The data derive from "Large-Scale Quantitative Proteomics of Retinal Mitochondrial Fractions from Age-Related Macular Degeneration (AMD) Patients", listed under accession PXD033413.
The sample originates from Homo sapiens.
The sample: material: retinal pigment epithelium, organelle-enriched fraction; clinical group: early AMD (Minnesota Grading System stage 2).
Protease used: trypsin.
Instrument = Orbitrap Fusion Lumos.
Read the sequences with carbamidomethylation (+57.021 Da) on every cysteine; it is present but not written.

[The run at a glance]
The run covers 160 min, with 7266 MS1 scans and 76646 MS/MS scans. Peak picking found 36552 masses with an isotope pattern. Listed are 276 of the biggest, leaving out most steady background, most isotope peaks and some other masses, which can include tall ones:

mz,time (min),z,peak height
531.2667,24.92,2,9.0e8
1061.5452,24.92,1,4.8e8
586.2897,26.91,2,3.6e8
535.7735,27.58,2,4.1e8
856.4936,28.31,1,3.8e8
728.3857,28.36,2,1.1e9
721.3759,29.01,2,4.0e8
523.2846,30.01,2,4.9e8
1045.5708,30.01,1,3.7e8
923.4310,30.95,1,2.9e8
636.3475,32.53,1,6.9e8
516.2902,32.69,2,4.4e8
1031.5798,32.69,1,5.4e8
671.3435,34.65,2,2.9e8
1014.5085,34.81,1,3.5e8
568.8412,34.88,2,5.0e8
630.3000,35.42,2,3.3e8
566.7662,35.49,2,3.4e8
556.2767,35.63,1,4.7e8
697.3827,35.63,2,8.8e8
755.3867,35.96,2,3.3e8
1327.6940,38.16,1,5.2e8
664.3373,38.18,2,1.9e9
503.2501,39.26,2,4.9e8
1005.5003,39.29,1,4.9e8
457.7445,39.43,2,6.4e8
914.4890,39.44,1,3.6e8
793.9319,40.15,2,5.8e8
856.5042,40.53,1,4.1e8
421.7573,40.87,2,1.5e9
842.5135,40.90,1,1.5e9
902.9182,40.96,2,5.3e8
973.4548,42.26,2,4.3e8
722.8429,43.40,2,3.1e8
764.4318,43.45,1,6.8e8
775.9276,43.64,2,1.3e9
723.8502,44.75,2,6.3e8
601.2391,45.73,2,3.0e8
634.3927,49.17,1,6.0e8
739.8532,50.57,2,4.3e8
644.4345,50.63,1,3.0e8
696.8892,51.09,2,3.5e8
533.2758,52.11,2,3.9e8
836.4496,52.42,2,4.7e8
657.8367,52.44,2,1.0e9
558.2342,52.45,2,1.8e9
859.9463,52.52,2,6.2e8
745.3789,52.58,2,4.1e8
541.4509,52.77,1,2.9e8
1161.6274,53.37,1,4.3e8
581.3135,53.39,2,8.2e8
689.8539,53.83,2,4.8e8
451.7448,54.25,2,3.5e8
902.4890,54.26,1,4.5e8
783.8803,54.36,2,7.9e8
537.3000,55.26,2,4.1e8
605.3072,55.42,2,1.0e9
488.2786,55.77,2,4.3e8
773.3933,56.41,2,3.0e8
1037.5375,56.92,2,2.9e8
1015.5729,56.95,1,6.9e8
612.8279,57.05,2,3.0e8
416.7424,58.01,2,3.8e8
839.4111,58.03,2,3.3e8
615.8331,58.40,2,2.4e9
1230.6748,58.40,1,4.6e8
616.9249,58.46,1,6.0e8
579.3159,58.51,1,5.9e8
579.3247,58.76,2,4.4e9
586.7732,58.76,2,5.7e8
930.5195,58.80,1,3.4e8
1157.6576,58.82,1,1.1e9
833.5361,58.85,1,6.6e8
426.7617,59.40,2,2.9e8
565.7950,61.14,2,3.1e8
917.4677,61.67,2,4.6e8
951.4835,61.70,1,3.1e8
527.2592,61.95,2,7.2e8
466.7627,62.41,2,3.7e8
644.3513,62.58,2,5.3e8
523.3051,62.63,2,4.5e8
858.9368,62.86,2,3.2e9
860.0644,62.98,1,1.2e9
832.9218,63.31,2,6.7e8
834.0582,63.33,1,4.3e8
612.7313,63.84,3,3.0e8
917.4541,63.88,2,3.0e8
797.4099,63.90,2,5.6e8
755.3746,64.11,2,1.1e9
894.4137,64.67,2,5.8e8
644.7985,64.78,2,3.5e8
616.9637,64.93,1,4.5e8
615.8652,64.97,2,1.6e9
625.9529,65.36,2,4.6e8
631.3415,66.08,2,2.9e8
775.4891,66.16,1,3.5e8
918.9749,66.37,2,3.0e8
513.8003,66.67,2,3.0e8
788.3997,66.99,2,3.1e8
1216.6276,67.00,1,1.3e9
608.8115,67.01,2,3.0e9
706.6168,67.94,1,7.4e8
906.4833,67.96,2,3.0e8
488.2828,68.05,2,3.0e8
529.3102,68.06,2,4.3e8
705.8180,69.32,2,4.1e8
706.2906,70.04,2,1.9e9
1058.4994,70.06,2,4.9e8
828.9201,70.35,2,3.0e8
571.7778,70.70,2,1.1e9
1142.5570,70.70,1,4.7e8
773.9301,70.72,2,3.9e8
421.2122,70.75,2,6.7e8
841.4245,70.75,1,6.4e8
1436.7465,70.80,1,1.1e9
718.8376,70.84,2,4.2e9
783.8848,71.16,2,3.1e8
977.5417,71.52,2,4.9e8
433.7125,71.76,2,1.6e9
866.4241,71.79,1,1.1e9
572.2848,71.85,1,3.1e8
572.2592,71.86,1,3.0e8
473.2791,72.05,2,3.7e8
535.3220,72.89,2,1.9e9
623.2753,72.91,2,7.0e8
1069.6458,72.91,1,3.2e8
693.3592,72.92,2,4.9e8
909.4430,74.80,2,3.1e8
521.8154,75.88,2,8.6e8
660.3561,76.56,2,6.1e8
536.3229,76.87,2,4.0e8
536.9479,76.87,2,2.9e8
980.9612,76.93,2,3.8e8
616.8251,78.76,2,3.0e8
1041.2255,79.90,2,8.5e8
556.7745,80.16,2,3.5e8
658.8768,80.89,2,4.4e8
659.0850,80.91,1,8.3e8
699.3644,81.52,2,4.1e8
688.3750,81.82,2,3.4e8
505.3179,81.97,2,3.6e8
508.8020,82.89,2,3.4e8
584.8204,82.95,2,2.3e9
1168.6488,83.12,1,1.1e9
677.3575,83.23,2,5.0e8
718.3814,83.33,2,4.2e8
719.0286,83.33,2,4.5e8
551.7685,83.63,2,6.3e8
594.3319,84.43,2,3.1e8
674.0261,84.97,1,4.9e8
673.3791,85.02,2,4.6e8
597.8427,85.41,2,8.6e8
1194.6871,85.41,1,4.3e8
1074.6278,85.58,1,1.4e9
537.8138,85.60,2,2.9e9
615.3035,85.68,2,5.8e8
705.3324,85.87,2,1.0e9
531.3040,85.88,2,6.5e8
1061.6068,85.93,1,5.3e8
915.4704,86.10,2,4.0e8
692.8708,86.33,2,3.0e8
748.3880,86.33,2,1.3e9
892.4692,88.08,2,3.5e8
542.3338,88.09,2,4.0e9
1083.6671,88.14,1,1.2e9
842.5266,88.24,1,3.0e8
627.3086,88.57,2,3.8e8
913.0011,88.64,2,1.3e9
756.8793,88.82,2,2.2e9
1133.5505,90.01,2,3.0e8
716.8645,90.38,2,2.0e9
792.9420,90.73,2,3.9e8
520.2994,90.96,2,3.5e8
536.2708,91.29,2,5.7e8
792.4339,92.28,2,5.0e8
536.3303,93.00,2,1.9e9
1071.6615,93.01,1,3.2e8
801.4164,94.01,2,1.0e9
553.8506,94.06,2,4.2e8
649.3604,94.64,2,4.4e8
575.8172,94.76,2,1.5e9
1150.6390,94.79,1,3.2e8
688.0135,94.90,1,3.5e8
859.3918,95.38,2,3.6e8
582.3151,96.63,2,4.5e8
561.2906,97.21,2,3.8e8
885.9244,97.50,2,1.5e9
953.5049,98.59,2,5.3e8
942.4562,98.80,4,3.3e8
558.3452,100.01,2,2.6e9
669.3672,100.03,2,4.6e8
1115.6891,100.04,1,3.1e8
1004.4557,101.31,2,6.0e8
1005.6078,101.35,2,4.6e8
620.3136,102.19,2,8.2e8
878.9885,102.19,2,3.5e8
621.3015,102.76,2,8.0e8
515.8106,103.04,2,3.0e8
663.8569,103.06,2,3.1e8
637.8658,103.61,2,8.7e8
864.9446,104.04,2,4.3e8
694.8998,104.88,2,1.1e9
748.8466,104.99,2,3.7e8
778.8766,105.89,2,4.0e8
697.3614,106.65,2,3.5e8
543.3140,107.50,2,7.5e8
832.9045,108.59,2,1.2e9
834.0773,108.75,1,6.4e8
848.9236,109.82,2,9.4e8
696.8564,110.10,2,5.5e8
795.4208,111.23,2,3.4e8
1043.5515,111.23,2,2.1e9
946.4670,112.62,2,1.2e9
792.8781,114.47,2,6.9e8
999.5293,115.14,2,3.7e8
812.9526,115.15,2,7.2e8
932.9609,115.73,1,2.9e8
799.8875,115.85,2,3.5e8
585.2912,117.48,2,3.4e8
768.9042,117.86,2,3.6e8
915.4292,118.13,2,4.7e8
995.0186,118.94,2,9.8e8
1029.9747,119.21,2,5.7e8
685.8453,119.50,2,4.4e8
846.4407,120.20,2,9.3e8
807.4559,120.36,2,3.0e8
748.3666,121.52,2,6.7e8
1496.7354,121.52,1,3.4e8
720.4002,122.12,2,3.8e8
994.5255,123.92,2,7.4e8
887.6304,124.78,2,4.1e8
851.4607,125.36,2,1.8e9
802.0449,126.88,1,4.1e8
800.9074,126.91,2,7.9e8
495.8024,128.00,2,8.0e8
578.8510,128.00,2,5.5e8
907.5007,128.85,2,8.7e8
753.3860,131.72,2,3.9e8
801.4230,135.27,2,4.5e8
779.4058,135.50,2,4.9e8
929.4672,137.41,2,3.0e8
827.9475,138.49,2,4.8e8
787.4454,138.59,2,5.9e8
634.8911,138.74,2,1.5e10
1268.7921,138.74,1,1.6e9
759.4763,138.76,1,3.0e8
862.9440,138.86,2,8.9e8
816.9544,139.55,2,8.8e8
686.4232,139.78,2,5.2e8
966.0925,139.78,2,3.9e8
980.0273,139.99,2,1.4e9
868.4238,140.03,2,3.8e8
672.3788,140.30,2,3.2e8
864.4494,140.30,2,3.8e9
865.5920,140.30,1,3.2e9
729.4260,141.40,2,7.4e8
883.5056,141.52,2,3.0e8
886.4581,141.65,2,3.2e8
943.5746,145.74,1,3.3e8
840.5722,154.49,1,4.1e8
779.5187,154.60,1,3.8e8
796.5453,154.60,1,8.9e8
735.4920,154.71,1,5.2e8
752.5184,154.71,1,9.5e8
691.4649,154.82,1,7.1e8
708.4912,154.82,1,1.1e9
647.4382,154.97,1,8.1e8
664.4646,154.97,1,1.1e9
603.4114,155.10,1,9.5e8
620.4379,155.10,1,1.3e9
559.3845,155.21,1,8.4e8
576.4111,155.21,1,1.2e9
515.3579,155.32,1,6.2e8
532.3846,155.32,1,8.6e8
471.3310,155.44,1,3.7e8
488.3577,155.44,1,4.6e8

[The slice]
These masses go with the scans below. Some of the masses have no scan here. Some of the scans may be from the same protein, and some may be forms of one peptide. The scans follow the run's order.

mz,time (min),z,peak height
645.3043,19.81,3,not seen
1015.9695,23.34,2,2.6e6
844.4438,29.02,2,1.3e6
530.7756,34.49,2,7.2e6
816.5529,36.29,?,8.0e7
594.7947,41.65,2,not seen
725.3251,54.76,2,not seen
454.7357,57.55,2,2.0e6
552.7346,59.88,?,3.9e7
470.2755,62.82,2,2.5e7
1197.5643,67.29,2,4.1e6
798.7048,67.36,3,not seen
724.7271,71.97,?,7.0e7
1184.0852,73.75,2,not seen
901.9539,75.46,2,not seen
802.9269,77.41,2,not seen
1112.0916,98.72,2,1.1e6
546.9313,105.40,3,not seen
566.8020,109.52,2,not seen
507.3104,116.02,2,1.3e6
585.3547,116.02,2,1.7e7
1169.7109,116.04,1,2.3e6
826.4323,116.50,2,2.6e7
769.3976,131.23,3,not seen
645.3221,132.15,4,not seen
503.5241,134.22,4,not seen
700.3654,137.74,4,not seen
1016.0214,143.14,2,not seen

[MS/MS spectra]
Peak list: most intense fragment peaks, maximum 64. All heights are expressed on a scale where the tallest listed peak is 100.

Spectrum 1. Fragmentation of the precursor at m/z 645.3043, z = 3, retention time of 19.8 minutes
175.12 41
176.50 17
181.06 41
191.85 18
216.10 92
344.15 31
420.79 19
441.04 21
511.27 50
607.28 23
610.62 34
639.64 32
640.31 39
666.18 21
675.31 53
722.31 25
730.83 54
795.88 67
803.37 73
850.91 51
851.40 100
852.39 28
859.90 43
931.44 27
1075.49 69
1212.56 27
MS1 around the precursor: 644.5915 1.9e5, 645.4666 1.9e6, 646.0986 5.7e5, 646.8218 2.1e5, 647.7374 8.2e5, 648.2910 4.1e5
Best match: SQQLQHHGSQYEAQHR
Estimated probability: 0.99
Could also be: -
Assignments: 175.12 (y1); 216.10 (b2); 344.15 (b3); 511.27 (y4); 639.64 (precursor-NH3^3); 640.31 (y5); 675.31 (y11^2); 730.83 (y12-NH3^2); 795.88 (y13^2); 803.37 (y6); 850.91 (y14-H2O^2); 851.40 (y14-NH3^2); 859.90 (y14^2); 931.44 (y7); 1075.49 (y9); 1212.56 (y10)

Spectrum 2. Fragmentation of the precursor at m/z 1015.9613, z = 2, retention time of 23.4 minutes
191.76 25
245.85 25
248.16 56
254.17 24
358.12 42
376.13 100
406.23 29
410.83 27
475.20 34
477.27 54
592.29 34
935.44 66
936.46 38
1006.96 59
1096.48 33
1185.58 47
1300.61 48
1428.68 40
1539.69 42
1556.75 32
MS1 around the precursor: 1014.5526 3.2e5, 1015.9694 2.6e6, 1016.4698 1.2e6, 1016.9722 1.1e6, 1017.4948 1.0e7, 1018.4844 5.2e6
Best match: CSQVQQDHLNQTDASATK
Estimated probability: 0.99
Could also be: -
Assignments: 248.16 (y2); 358.12 (b3-H2O); 376.13 (b3); 406.23 (y4); 475.20 (b4); 477.27 (y5); 592.29 (y6); 935.44 (y9); 1006.96 (precursor-H2O^2); 1096.48 (b9); 1185.58 (y11); 1300.61 (y12); 1428.68 (y13); 1539.69 (y14-NH3); 1556.75 (y14)

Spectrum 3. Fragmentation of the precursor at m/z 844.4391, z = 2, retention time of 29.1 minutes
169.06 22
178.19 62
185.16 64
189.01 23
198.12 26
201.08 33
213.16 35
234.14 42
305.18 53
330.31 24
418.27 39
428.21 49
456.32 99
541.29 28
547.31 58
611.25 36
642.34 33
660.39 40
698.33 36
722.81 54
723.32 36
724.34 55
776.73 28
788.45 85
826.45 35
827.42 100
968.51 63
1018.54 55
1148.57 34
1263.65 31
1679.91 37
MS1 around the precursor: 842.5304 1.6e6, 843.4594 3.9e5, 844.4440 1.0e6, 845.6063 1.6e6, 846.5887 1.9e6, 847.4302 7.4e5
Best match: LVAEQETEPSKELSK
Estimated probability: 0.90
Could also be: -
Assignments: 185.16 (a2); 213.16 (b2); 234.14 (y2); 428.21 (VAEQ internal); 541.29 (b5); 642.34 (PSKELS internal); 788.45 (y7); 1018.54 (y9)

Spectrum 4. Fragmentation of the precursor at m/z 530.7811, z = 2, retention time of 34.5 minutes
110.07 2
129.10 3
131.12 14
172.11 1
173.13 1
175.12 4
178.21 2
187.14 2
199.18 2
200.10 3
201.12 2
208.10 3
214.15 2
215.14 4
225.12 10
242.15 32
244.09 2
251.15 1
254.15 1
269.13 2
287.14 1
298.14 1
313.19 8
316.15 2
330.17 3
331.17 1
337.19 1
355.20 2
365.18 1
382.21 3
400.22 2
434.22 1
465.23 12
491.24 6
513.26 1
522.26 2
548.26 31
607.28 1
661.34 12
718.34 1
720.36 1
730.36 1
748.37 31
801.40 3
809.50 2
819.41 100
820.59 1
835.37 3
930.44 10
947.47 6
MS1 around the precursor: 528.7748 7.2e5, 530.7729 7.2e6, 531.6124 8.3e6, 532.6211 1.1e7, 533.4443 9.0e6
Best match: IQASLGGCVR
Estimated probability: 0.99
Could also be: -
Assignments: 172.11 (QA-CO internal); 173.13 (SL-CO internal); 175.12 (y1); 200.10 (QA internal); 201.12 (SL internal); 214.15 (a2); 225.12 (b2-NH3); 242.15 (b2); 269.13 (QAS-H2O internal); 287.14 (QAS internal); 313.19 (b3); 331.17 (y6^2); 382.21 (b4-H2O); 400.22 (b4); 434.22 (y3); 465.23 (y9-H2O^2); 491.24 (y4); 522.26 (precursor-NH3^2); 548.26 (y5); 661.34 (y6); 730.36 (y7-H2O); 748.37 (y7); 801.40 (y8-H2O); 819.41 (y8); 930.44 (y9-NH3); 947.47 (y9)

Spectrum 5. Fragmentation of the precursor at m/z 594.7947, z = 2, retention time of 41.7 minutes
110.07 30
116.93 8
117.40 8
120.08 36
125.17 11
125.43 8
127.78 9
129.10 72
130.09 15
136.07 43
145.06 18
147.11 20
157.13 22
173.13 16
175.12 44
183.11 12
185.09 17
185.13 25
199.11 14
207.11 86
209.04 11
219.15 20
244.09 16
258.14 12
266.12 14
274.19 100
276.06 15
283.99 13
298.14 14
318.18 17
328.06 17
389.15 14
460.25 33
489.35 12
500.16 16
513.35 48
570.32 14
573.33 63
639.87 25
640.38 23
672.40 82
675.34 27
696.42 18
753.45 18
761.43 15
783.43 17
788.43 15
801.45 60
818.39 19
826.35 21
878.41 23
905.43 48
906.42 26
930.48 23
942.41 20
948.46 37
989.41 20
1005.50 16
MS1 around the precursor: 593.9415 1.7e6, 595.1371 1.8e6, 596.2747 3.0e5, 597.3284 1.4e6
Best match: SGNEEVLADVR
Estimated probability: 0.99
Could also be: -
Assignments: 145.06 (b2); 175.12 (y1); 274.19 (y2); 460.25 (y4); 500.16 (b5-NH3); 573.33 (y5); 672.40 (y6); 783.43 (y7-H2O); 801.45 (y7); 930.48 (y8)

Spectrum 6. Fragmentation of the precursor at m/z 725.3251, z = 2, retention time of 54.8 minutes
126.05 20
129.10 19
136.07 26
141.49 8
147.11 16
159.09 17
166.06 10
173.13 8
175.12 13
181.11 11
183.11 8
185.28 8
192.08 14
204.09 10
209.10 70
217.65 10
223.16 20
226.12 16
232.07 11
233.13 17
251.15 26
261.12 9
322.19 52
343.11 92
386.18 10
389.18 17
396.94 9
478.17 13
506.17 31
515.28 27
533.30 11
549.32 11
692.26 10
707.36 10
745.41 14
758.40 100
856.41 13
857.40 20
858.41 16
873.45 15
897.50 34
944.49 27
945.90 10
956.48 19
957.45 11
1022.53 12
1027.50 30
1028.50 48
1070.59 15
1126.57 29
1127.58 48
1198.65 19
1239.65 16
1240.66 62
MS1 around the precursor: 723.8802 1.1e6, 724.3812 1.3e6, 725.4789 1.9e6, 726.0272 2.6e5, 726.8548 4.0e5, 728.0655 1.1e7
Best match: CAQ[Ammonia-loss]YWPQKEEK
Estimated probability: 0.75
Could also be: -
Assignments: 129.10 (y1-H2O); 136.07 (imm(Y)); 147.11 (y1); 159.09 (imm(W)); 232.07 (b2); 343.11 (b3); 506.17 (b4); 515.28 (y4-H2O); 533.30 (y4); 692.26 (b5); 758.40 (y6); 944.49 (y7)

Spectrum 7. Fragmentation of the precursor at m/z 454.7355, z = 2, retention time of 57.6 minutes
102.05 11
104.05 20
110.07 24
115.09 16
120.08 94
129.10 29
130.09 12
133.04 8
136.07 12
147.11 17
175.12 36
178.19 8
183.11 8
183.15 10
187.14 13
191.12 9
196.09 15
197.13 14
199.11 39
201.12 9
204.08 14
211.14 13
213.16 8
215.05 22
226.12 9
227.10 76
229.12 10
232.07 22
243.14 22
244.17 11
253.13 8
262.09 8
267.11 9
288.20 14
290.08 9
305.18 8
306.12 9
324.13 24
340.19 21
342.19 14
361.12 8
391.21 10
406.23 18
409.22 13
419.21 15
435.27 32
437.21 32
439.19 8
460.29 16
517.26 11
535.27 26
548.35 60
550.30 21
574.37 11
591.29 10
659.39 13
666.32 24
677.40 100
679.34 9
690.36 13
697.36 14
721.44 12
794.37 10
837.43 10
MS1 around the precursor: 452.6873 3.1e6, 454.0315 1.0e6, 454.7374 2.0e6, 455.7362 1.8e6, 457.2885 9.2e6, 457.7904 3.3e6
Best match: ACELFLR
Estimated probability: 0.99
Could also be: -
Assignments: 102.05 (imm(E)); 120.08 (imm(F)); 133.04 (imm(C(cam))); 175.12 (y1); 204.08 (a2); 232.07 (b2); 288.20 (y2); 361.12 (b3); 435.27 (y3); 548.35 (y4); 659.39 (y5-H2O); 677.40 (y5); 837.43 (y6)
Apparently also in the isolation window: EHGLIFMETSAK [z=3] - 147.11 (y1); 267.11 (b2); 305.18 (y3); 324.13 (b3); 406.23 (y4); 437.21 (b4); 535.27 (y5); 550.30 (b5); 666.32 (y6); 697.36 (b6)

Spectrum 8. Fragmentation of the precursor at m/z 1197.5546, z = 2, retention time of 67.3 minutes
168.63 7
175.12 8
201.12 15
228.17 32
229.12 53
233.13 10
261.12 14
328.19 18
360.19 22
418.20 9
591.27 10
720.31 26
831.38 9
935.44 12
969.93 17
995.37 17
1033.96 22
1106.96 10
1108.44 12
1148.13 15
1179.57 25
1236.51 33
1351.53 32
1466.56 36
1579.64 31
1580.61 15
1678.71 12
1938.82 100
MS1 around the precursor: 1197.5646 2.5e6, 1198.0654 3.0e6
Best match: VEVKPYVLDDQLCDECQGAR
Estimated probability: 0.99
Could also be: -
Assignments: 175.12 (y1); 201.12 (a2); 228.17 (VK internal); 229.12 (b2); 233.13 (PY-CO internal); 261.12 (PY internal); 328.19 (b3); 360.19 (PYV internal); 591.27 (y5); 720.31 (y6); 969.93 (y16^2); 995.37 (y8); 1033.96 (y17^2); 1108.44 (y9); 1236.51 (y10); 1351.53 (y11); 1466.56 (y12); 1579.64 (y13); 1678.71 (y14); 1938.82 (y16)

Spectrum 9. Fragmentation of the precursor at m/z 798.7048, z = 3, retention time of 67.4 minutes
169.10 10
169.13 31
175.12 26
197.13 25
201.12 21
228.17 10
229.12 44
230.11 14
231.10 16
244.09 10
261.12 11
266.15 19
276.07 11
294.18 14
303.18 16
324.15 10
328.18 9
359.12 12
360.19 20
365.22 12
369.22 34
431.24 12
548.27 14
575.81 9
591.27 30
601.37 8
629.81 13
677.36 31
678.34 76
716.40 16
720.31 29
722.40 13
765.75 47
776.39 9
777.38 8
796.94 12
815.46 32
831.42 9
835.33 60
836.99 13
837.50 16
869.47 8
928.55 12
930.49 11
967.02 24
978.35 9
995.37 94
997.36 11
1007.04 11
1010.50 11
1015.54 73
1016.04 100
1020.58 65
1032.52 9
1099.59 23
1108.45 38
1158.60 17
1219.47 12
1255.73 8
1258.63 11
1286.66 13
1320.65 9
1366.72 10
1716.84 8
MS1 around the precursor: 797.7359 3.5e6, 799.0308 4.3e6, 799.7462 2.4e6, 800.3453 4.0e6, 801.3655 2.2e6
Same neutral mass as scan 8, in a different charge state and at about the same time. Recurring here: that scan's b2, b3, y1, y5, y6, y8 and y9.
Best match: VEVKPYVLDDQLCDECQGAR
Estimated probability: 0.99
Could also be: -
Assignments: 175.12 (y1); 201.12 (a2); 229.12 (b2); 303.18 (y3); 328.18 (b3); 359.12 (DDQ internal); 360.19 (PYV internal); 431.24 (y4); 591.27 (y5); 716.40 (b6); 720.31 (y6); 815.46 (b7); 835.33 (y7); 928.55 (b8); 995.37 (y8); 1108.45 (y9); 1158.60 (b10); 1286.66 (b11)

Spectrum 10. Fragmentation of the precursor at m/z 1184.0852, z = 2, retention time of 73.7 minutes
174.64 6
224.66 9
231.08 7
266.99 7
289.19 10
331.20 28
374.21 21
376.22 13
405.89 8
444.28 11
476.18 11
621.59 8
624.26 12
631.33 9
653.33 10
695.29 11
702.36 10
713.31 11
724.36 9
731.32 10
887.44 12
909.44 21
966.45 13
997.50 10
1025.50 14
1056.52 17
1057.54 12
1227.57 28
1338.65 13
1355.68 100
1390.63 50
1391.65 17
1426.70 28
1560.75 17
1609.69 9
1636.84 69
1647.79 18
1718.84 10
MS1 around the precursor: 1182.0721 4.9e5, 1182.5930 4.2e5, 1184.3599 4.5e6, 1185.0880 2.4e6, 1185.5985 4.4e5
Best match: TLDEGGSAPLAPSNGLGQEELPSK
Estimated probability: 0.90
Could also be: -
Assignments: 331.20 (y3); 444.28 (y4); 702.36 (y6); 713.31 (b8-H2O); 731.32 (b8); 887.44 (y8); 1057.54 (y10); 1338.65 (y13-NH3); 1355.68 (y13); 1426.70 (y14); 1636.84 (y16); 1647.79 (b18-H2O)

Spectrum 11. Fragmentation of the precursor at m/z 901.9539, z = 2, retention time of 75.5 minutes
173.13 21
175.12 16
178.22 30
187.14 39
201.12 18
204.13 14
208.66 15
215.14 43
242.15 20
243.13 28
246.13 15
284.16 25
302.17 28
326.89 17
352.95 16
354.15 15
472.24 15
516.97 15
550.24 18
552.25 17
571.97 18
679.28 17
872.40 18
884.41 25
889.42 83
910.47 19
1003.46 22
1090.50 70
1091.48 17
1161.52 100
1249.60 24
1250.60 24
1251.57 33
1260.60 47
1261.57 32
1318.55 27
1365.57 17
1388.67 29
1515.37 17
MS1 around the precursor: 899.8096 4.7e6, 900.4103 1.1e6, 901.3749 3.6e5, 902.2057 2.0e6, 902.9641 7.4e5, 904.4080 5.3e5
Best match: TLSLQVASNPIECSQR
Estimated probability: 0.99
Could also be: -
Assignments: 173.13 (LS-CO internal); 175.12 (y1); 187.14 (a2); 201.12 (LS internal); 215.14 (b2); 242.15 (LQ internal); 243.13 (IE internal); 284.16 (b3-H2O); 302.17 (b3); 550.24 (y4); 679.28 (y5); 872.40 (y7-NH3); 889.42 (y7); 1003.46 (y8); 1090.50 (y9); 1161.52 (y10); 1260.60 (y11); 1388.67 (y12)

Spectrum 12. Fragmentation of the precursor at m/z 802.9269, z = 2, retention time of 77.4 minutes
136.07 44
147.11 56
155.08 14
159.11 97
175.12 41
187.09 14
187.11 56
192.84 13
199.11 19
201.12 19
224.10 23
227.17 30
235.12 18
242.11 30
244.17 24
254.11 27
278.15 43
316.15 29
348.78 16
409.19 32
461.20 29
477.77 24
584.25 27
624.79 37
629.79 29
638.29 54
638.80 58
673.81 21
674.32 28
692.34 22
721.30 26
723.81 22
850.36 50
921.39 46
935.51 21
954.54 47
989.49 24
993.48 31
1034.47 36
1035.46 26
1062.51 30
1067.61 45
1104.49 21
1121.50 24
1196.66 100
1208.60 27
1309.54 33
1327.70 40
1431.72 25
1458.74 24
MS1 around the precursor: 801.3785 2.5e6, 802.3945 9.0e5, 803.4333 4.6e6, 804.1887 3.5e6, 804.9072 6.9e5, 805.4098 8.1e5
Best match: LSSVRPTNVLEMMK
Estimated probability: 0.99
Could also be: -
Assignments: 147.11 (y1); 201.12 (b2); 278.15 (y2); 409.19 (y3); 477.77 (b9^2); 954.54 (b9); 1062.51 (y9); 1067.61 (b10); 1196.66 (b11); 1327.70 (b12); 1458.74 (b13)

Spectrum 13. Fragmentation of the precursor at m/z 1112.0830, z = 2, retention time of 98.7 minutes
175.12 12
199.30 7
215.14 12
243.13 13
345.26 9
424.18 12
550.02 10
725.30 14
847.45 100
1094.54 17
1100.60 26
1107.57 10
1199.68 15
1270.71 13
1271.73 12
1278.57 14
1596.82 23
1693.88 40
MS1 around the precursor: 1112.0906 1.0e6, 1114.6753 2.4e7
Best match: EILSSPPNDAVGELEQQLKR
Estimated probability: 0.90
Could also be: -
Assignments: 175.12 (y1); 215.14 (a2); 243.13 (b2); 424.18 (PPND internal); 847.45 (y15^2); 1100.60 (y9); 1199.68 (y10); 1270.71 (y11); 1596.82 (y14); 1693.88 (y15)

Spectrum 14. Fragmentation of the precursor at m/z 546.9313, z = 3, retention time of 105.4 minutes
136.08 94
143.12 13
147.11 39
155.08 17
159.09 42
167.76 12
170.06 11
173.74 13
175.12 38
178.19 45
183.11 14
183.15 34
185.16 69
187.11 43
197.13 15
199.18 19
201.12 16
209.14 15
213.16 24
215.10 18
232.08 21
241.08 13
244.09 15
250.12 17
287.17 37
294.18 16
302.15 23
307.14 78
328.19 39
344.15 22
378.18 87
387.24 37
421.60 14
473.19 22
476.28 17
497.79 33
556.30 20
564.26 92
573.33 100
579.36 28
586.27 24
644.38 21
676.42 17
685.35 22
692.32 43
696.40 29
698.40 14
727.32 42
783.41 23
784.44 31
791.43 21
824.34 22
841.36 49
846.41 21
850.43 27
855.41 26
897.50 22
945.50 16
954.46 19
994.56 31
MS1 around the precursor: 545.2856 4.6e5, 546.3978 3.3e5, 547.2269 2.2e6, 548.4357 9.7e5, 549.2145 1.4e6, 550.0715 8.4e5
Best match: LVDVEELNYWACK
Estimated probability: 0.99
Could also be: -
Assignments: 136.08 (imm(Y)); 147.11 (y1); 159.09 (imm(W)); 185.16 (a2); 187.11 (VD-CO internal); 213.16 (b2); 215.10 (VD internal); 232.08 (AC internal); 307.14 (y2); 328.19 (b3); 344.15 (DVE internal); 378.18 (y3); 473.19 (DVEE internal); 556.30 (b5); 564.26 (y4); 727.32 (y5); 824.34 (y6-NH3); 841.36 (y6); 954.46 (y7)

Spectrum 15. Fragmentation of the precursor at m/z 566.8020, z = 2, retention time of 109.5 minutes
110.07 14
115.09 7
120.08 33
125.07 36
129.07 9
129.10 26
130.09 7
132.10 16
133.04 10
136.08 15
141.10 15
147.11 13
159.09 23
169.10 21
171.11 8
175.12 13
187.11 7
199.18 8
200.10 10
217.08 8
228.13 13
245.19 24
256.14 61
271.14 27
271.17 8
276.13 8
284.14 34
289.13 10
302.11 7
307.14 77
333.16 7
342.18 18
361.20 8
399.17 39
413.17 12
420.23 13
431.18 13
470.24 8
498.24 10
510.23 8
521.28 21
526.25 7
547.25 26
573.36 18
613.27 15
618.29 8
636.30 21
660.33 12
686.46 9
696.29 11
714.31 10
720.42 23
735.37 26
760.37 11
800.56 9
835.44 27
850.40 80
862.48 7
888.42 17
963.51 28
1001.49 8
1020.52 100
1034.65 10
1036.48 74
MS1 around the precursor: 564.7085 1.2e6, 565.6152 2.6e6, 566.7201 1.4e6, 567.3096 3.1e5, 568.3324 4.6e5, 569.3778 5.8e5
Best match: AAQAPSSFQLL
Estimated probability: 0.98
Could also be: -
Assignments: 115.09 (a2); 120.08 (imm(F)); 125.07 (b2-H2O); 132.10 (y1); 245.19 (y2); 271.14 (b3); 342.18 (b4); 760.37 (b8); 862.48 (y8); 888.42 (b9); 1001.49 (b10)

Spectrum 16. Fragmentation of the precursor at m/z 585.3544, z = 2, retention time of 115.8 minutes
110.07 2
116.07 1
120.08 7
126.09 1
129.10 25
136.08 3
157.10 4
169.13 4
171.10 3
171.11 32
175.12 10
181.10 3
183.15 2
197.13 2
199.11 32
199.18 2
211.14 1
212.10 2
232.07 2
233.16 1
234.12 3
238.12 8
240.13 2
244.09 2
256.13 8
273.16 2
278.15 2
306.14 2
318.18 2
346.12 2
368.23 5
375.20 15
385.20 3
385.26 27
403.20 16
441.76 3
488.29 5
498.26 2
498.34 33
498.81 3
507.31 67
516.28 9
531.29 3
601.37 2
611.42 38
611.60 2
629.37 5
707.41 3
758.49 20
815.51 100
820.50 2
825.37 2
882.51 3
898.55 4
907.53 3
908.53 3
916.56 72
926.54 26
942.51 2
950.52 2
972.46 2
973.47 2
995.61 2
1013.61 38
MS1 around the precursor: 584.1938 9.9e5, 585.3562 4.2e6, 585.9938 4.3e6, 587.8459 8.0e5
Best match: GVPTGFILPIR
Estimated probability: 0.99
Could also be: -
Assignments: 120.08 (imm(F)); 129.10 (a2); 157.10 (b2); 169.13 (VP-CO internal); 171.11 (PT-CO internal); 175.12 (y1); 181.10 (PT-H2O internal); 183.15 (LP-CO internal); 197.13 (VP internal); 199.11 (PT internal); 211.14 (LP internal); 238.12 (PTG-H2O internal); 256.13 (PTG internal); 306.14 (TGF internal); 318.18 (GFI internal); 368.23 (y3-NH3); 385.26 (y3); 403.20 (PTGF internal); 498.34 (y4); 507.31 (y9^2); 516.28 (PTGFI internal); 611.42 (y5); 629.37 (PTGFIL internal); 758.49 (y6); 815.51 (y7); 882.51 (b9); 898.55 (y8-H2O); 916.56 (y8); 1013.61 (y9)

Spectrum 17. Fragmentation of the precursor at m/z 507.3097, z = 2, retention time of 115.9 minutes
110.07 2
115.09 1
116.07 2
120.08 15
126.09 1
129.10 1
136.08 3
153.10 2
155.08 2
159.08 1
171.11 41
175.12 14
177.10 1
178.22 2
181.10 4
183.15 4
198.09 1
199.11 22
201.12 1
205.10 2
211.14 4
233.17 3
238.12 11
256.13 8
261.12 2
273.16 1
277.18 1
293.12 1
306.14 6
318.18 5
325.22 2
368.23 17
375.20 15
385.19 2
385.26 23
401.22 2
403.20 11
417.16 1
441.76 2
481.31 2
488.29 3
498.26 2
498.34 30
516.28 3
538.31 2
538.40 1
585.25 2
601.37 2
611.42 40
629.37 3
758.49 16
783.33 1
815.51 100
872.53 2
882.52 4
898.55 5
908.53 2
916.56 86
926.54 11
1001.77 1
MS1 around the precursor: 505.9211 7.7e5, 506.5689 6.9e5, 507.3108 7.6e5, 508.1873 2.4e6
Relative to scan 16, this peptide measures about 156.09 Da lighter. The two peak together, so the shorter may have broken off the longer in the ion source. The peaks in common include that scan's y1, y3, y4, y5, y6, y7 and y8.
Best match: PTGFILPIR
Estimated probability: 0.99
Could also be: -
Assignments: 120.08 (imm(F)); 159.08 (TG internal); 171.11 (a2); 175.12 (y1); 177.10 (GF-CO internal); 181.10 (b2-H2O); 183.15 (LP-CO internal); 199.11 (b2); 205.10 (GF internal); 211.14 (LP internal); 238.12 (b3-H2O); 256.13 (b3); 306.14 (TGF internal); 318.18 (GFI internal); 368.23 (y3-NH3); 375.20 (a4); 385.26 (y3); 403.20 (b4); 481.31 (y4-NH3); 488.29 (a5); 498.34 (y4); 516.28 (b5); 601.37 (a6); 611.42 (y5); 629.37 (b6); 758.49 (y6); 815.51 (y7); 898.55 (y8-H2O); 916.56 (y8)

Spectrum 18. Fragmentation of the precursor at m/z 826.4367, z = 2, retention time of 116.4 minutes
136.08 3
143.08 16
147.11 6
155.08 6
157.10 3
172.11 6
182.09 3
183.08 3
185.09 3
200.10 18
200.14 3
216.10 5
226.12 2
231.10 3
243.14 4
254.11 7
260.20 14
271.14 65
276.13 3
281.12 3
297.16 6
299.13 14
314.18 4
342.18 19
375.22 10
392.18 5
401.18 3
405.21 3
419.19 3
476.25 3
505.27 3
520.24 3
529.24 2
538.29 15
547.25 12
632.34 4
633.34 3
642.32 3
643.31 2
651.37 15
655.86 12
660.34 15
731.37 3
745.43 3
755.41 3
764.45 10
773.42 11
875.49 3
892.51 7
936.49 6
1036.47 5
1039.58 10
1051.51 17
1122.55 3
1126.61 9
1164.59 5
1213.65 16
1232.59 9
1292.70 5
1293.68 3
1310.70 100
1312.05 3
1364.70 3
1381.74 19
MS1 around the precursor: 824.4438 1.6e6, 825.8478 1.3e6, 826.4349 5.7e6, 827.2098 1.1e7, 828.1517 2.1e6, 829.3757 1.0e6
Relative to scan 15, the neutral mass is about 519.27 Da heavier. Recurring here: that scan's b3 and b4. Moved by the same mass: scan 15's y1 to 651.37 (y5 here), y2 to 764.45 (y6 here), y8 to 1381.74 (y12 here).
Best match: AAQAPSSFQLLYDLK
Estimated probability: 0.99
Could also be: -
Assignments: 136.08 (imm(Y)); 143.08 (b2); 147.11 (y1); 157.10 (PS-CO internal); 172.11 (AQ-CO internal); 185.09 (PS internal); 200.10 (AQ internal); 243.14 (a3); 254.11 (b3-NH3); 260.20 (y2); 271.14 (b3); 276.13 (FQ internal); 297.16 (QAP internal); 314.18 (a4); 342.18 (b4); 375.22 (y3); 392.18 (LYD internal); 419.19 (PSSF internal); 505.27 (LLYD internal); 538.29 (y4); 547.25 (PSSFQ internal); 651.37 (y5); 655.86 (y11^2); 660.34 (PSSFQL internal); 755.41 (y13^2); 764.45 (y6); 875.49 (y7-NH3); 892.51 (y7); 1039.58 (y8); 1126.61 (y9); 1213.65 (y10); 1292.70 (y11-H2O); 1293.68 (y11-NH3); 1310.70 (y11); 1364.70 (y12-NH3); 1381.74 (y12)

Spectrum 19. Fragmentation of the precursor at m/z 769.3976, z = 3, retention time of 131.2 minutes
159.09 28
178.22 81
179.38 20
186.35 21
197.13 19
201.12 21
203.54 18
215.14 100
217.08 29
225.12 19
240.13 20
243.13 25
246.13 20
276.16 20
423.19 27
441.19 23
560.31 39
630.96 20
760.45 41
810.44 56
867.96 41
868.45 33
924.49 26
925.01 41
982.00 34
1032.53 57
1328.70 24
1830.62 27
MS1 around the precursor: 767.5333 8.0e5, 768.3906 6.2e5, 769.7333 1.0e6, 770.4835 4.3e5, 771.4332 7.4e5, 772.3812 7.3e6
Best match: ELTDLDYRPIAMQSLWNIK
Estimated probability: 0.90
Could also be: -
Assignments: 159.09 (imm(W)); 215.14 (a2); 217.08 (TD internal); 225.12 (b2-H2O); 243.13 (b2); 441.19 (b4-H2O); 560.31 (y4); 760.45 (y6); 810.44 (y13^2); 867.96 (y14^2); 924.49 (y15^2); 982.00 (y16^2); 1032.53 (y17^2)

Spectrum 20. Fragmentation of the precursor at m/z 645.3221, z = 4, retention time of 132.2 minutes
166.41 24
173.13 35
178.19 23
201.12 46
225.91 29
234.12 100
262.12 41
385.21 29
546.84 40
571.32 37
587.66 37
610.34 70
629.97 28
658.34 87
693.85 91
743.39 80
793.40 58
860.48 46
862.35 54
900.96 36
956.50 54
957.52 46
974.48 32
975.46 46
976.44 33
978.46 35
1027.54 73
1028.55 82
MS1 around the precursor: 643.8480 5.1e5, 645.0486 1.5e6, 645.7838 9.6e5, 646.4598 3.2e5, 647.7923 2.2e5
Best match: VTEGPFFSEVVAYYEHIHQAVR
Estimated probability: 0.90
Could also be: -
Assignments: 173.13 (a2); 201.12 (b2); 610.34 (y5); 658.34 (y10^2); 693.85 (y11^2); 743.39 (y12^2); 793.40 (y20^3); 860.48 (y7); 900.96 (y15^2); 974.48 (y16^2); 976.44 (b9-H2O)

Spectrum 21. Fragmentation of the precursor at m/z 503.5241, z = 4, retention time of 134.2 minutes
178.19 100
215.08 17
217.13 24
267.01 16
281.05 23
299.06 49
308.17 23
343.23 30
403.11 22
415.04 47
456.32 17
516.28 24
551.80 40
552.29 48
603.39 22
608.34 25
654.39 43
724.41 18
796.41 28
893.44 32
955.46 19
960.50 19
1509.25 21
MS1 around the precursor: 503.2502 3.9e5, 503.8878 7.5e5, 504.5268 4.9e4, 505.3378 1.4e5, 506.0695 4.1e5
Best match: FPHGIPFLADYVHSLGLK
Estimated probability: 0.90
Could also be: -
Assignments: 217.13 (a2); 308.17 (HGI internal); 516.28 (y9^2); 551.80 (y10^2); 552.29 (b5); 608.34 (y11^2); 654.39 (y6); 796.41 (b7)

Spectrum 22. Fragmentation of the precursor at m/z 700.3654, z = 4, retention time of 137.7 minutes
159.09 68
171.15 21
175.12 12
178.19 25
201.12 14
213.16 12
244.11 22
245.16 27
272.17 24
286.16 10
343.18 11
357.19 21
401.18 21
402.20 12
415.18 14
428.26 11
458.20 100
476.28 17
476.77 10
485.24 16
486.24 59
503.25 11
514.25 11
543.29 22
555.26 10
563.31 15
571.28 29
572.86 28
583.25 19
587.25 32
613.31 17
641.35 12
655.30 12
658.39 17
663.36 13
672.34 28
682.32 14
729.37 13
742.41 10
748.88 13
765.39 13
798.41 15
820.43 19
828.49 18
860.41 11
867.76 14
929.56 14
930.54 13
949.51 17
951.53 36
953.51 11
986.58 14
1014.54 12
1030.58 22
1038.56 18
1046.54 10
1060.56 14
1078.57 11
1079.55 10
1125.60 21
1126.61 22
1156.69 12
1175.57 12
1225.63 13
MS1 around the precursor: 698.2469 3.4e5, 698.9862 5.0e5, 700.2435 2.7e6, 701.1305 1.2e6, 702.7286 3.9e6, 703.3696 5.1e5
Best match: VVEIAHGNPEEVTVVFEALHNLEPR
Estimated probability: 0.90
Could also be: -
Assignments: 171.15 (a2); 175.12 (y1); 272.17 (y2); 613.31 (y10^2); 729.37 (b14-NH3^2); 765.39 (y6); 820.43 (b8); 949.51 (y8); 1046.54 (b10); 1060.56 (y9-H2O); 1078.57 (y9); 1175.57 (b11); 1225.63 (y10)

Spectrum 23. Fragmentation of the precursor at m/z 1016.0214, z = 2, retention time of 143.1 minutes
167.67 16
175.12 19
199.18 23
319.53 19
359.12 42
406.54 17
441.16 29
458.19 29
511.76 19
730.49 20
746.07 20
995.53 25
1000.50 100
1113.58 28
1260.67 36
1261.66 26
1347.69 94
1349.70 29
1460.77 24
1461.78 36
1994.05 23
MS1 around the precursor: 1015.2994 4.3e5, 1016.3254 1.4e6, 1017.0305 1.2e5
Best match: QDDVLISFLPLAHMFER
Estimated probability: 0.99
Could also be: -
Assignments: 175.12 (y1); 359.12 (b3); 441.16 (b4-NH3); 458.19 (b4); 1000.50 (y8); 1113.58 (y9); 1347.69 (y11); 1460.77 (y12); 1461.78 (y12 isotope)

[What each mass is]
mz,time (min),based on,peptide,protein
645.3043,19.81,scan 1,SQQLQHHGSQYEAQHR,ST7 (or a close relative)
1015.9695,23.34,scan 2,CSQVQQDHLNQTDASATK,HOOK1
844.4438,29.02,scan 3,LVAEQETEPSKELSK,CCPG1
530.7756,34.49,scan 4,IQASLGGCVR,ACSL6
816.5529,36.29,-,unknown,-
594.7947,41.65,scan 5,SGNEEVLADVR,NADSYN1
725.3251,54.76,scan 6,CAQ[Ammonia-loss]YWPQKEEK (uncertain),"PTPN1, if the peptide is right"
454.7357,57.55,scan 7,ACELFLR,EXOC8
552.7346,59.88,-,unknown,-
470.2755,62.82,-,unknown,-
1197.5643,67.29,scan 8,VEVKPYVLDDQLCDECQGAR,CPEB4
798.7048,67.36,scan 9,VEVKPYVLDDQLCDECQGAR,CPEB4
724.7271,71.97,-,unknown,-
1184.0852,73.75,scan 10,TLDEGGSAPLAPSNGLGQEELPSK,TPCN1
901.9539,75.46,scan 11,TLSLQVASNPIECSQR,NFATC1
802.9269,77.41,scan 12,LSSVRPTNVLEMMK,STK33
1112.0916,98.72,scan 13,EILSSPPNDAVGELEQQLKR,HOOK1
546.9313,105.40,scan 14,LVDVEELNYWACK,ACSL6
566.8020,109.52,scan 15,AAQAPSSFQLL,MTHFD1
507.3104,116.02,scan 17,PTGFILPIR,MTHFD1
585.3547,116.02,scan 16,GVPTGFILPIR,MTHFD1
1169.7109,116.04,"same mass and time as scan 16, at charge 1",GVPTGFILPIR,MTHFD1
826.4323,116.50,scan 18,AAQAPSSFQLLYDLK,MTHFD1
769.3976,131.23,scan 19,ELTDLDYRPIAMQSLWNIK,INPPL1
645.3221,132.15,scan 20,VTEGPFFSEVVAYYEHIHQAVR,MAN2A2
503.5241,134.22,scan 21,FPHGIPFLADYVHSLGLK,NAGA
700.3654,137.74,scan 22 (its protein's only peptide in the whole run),VVEIAHGNPEEVTVVFEALHNLEPR,ITGA9 (rests on one peptide)
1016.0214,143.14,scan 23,QDDVLISFLPLAHMFER,ACSL6

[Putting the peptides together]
- Scans 2 and 13: 2 peptides of Protein Hook homolog 1 (HOOK1, Q9UJC3). These scans cover residues 163-182 and 432-449 of its 728 residues.
- Scans 4, 14 and 23: 3 peptides of Long-chain-fatty-acid--CoA ligase 6 (ACSL6, Q9UKU0). These scans cover residues 312-328, 420-429 and 491-503 of its 697 residues.
- Scans 15, 16, 17 and 18: 4 peptides of C-1-tetrahydrofolate synthase, cytoplasmic (MTHFD1, P11586). These scans cover residues 805-819 and 879-889 of its 935 residues.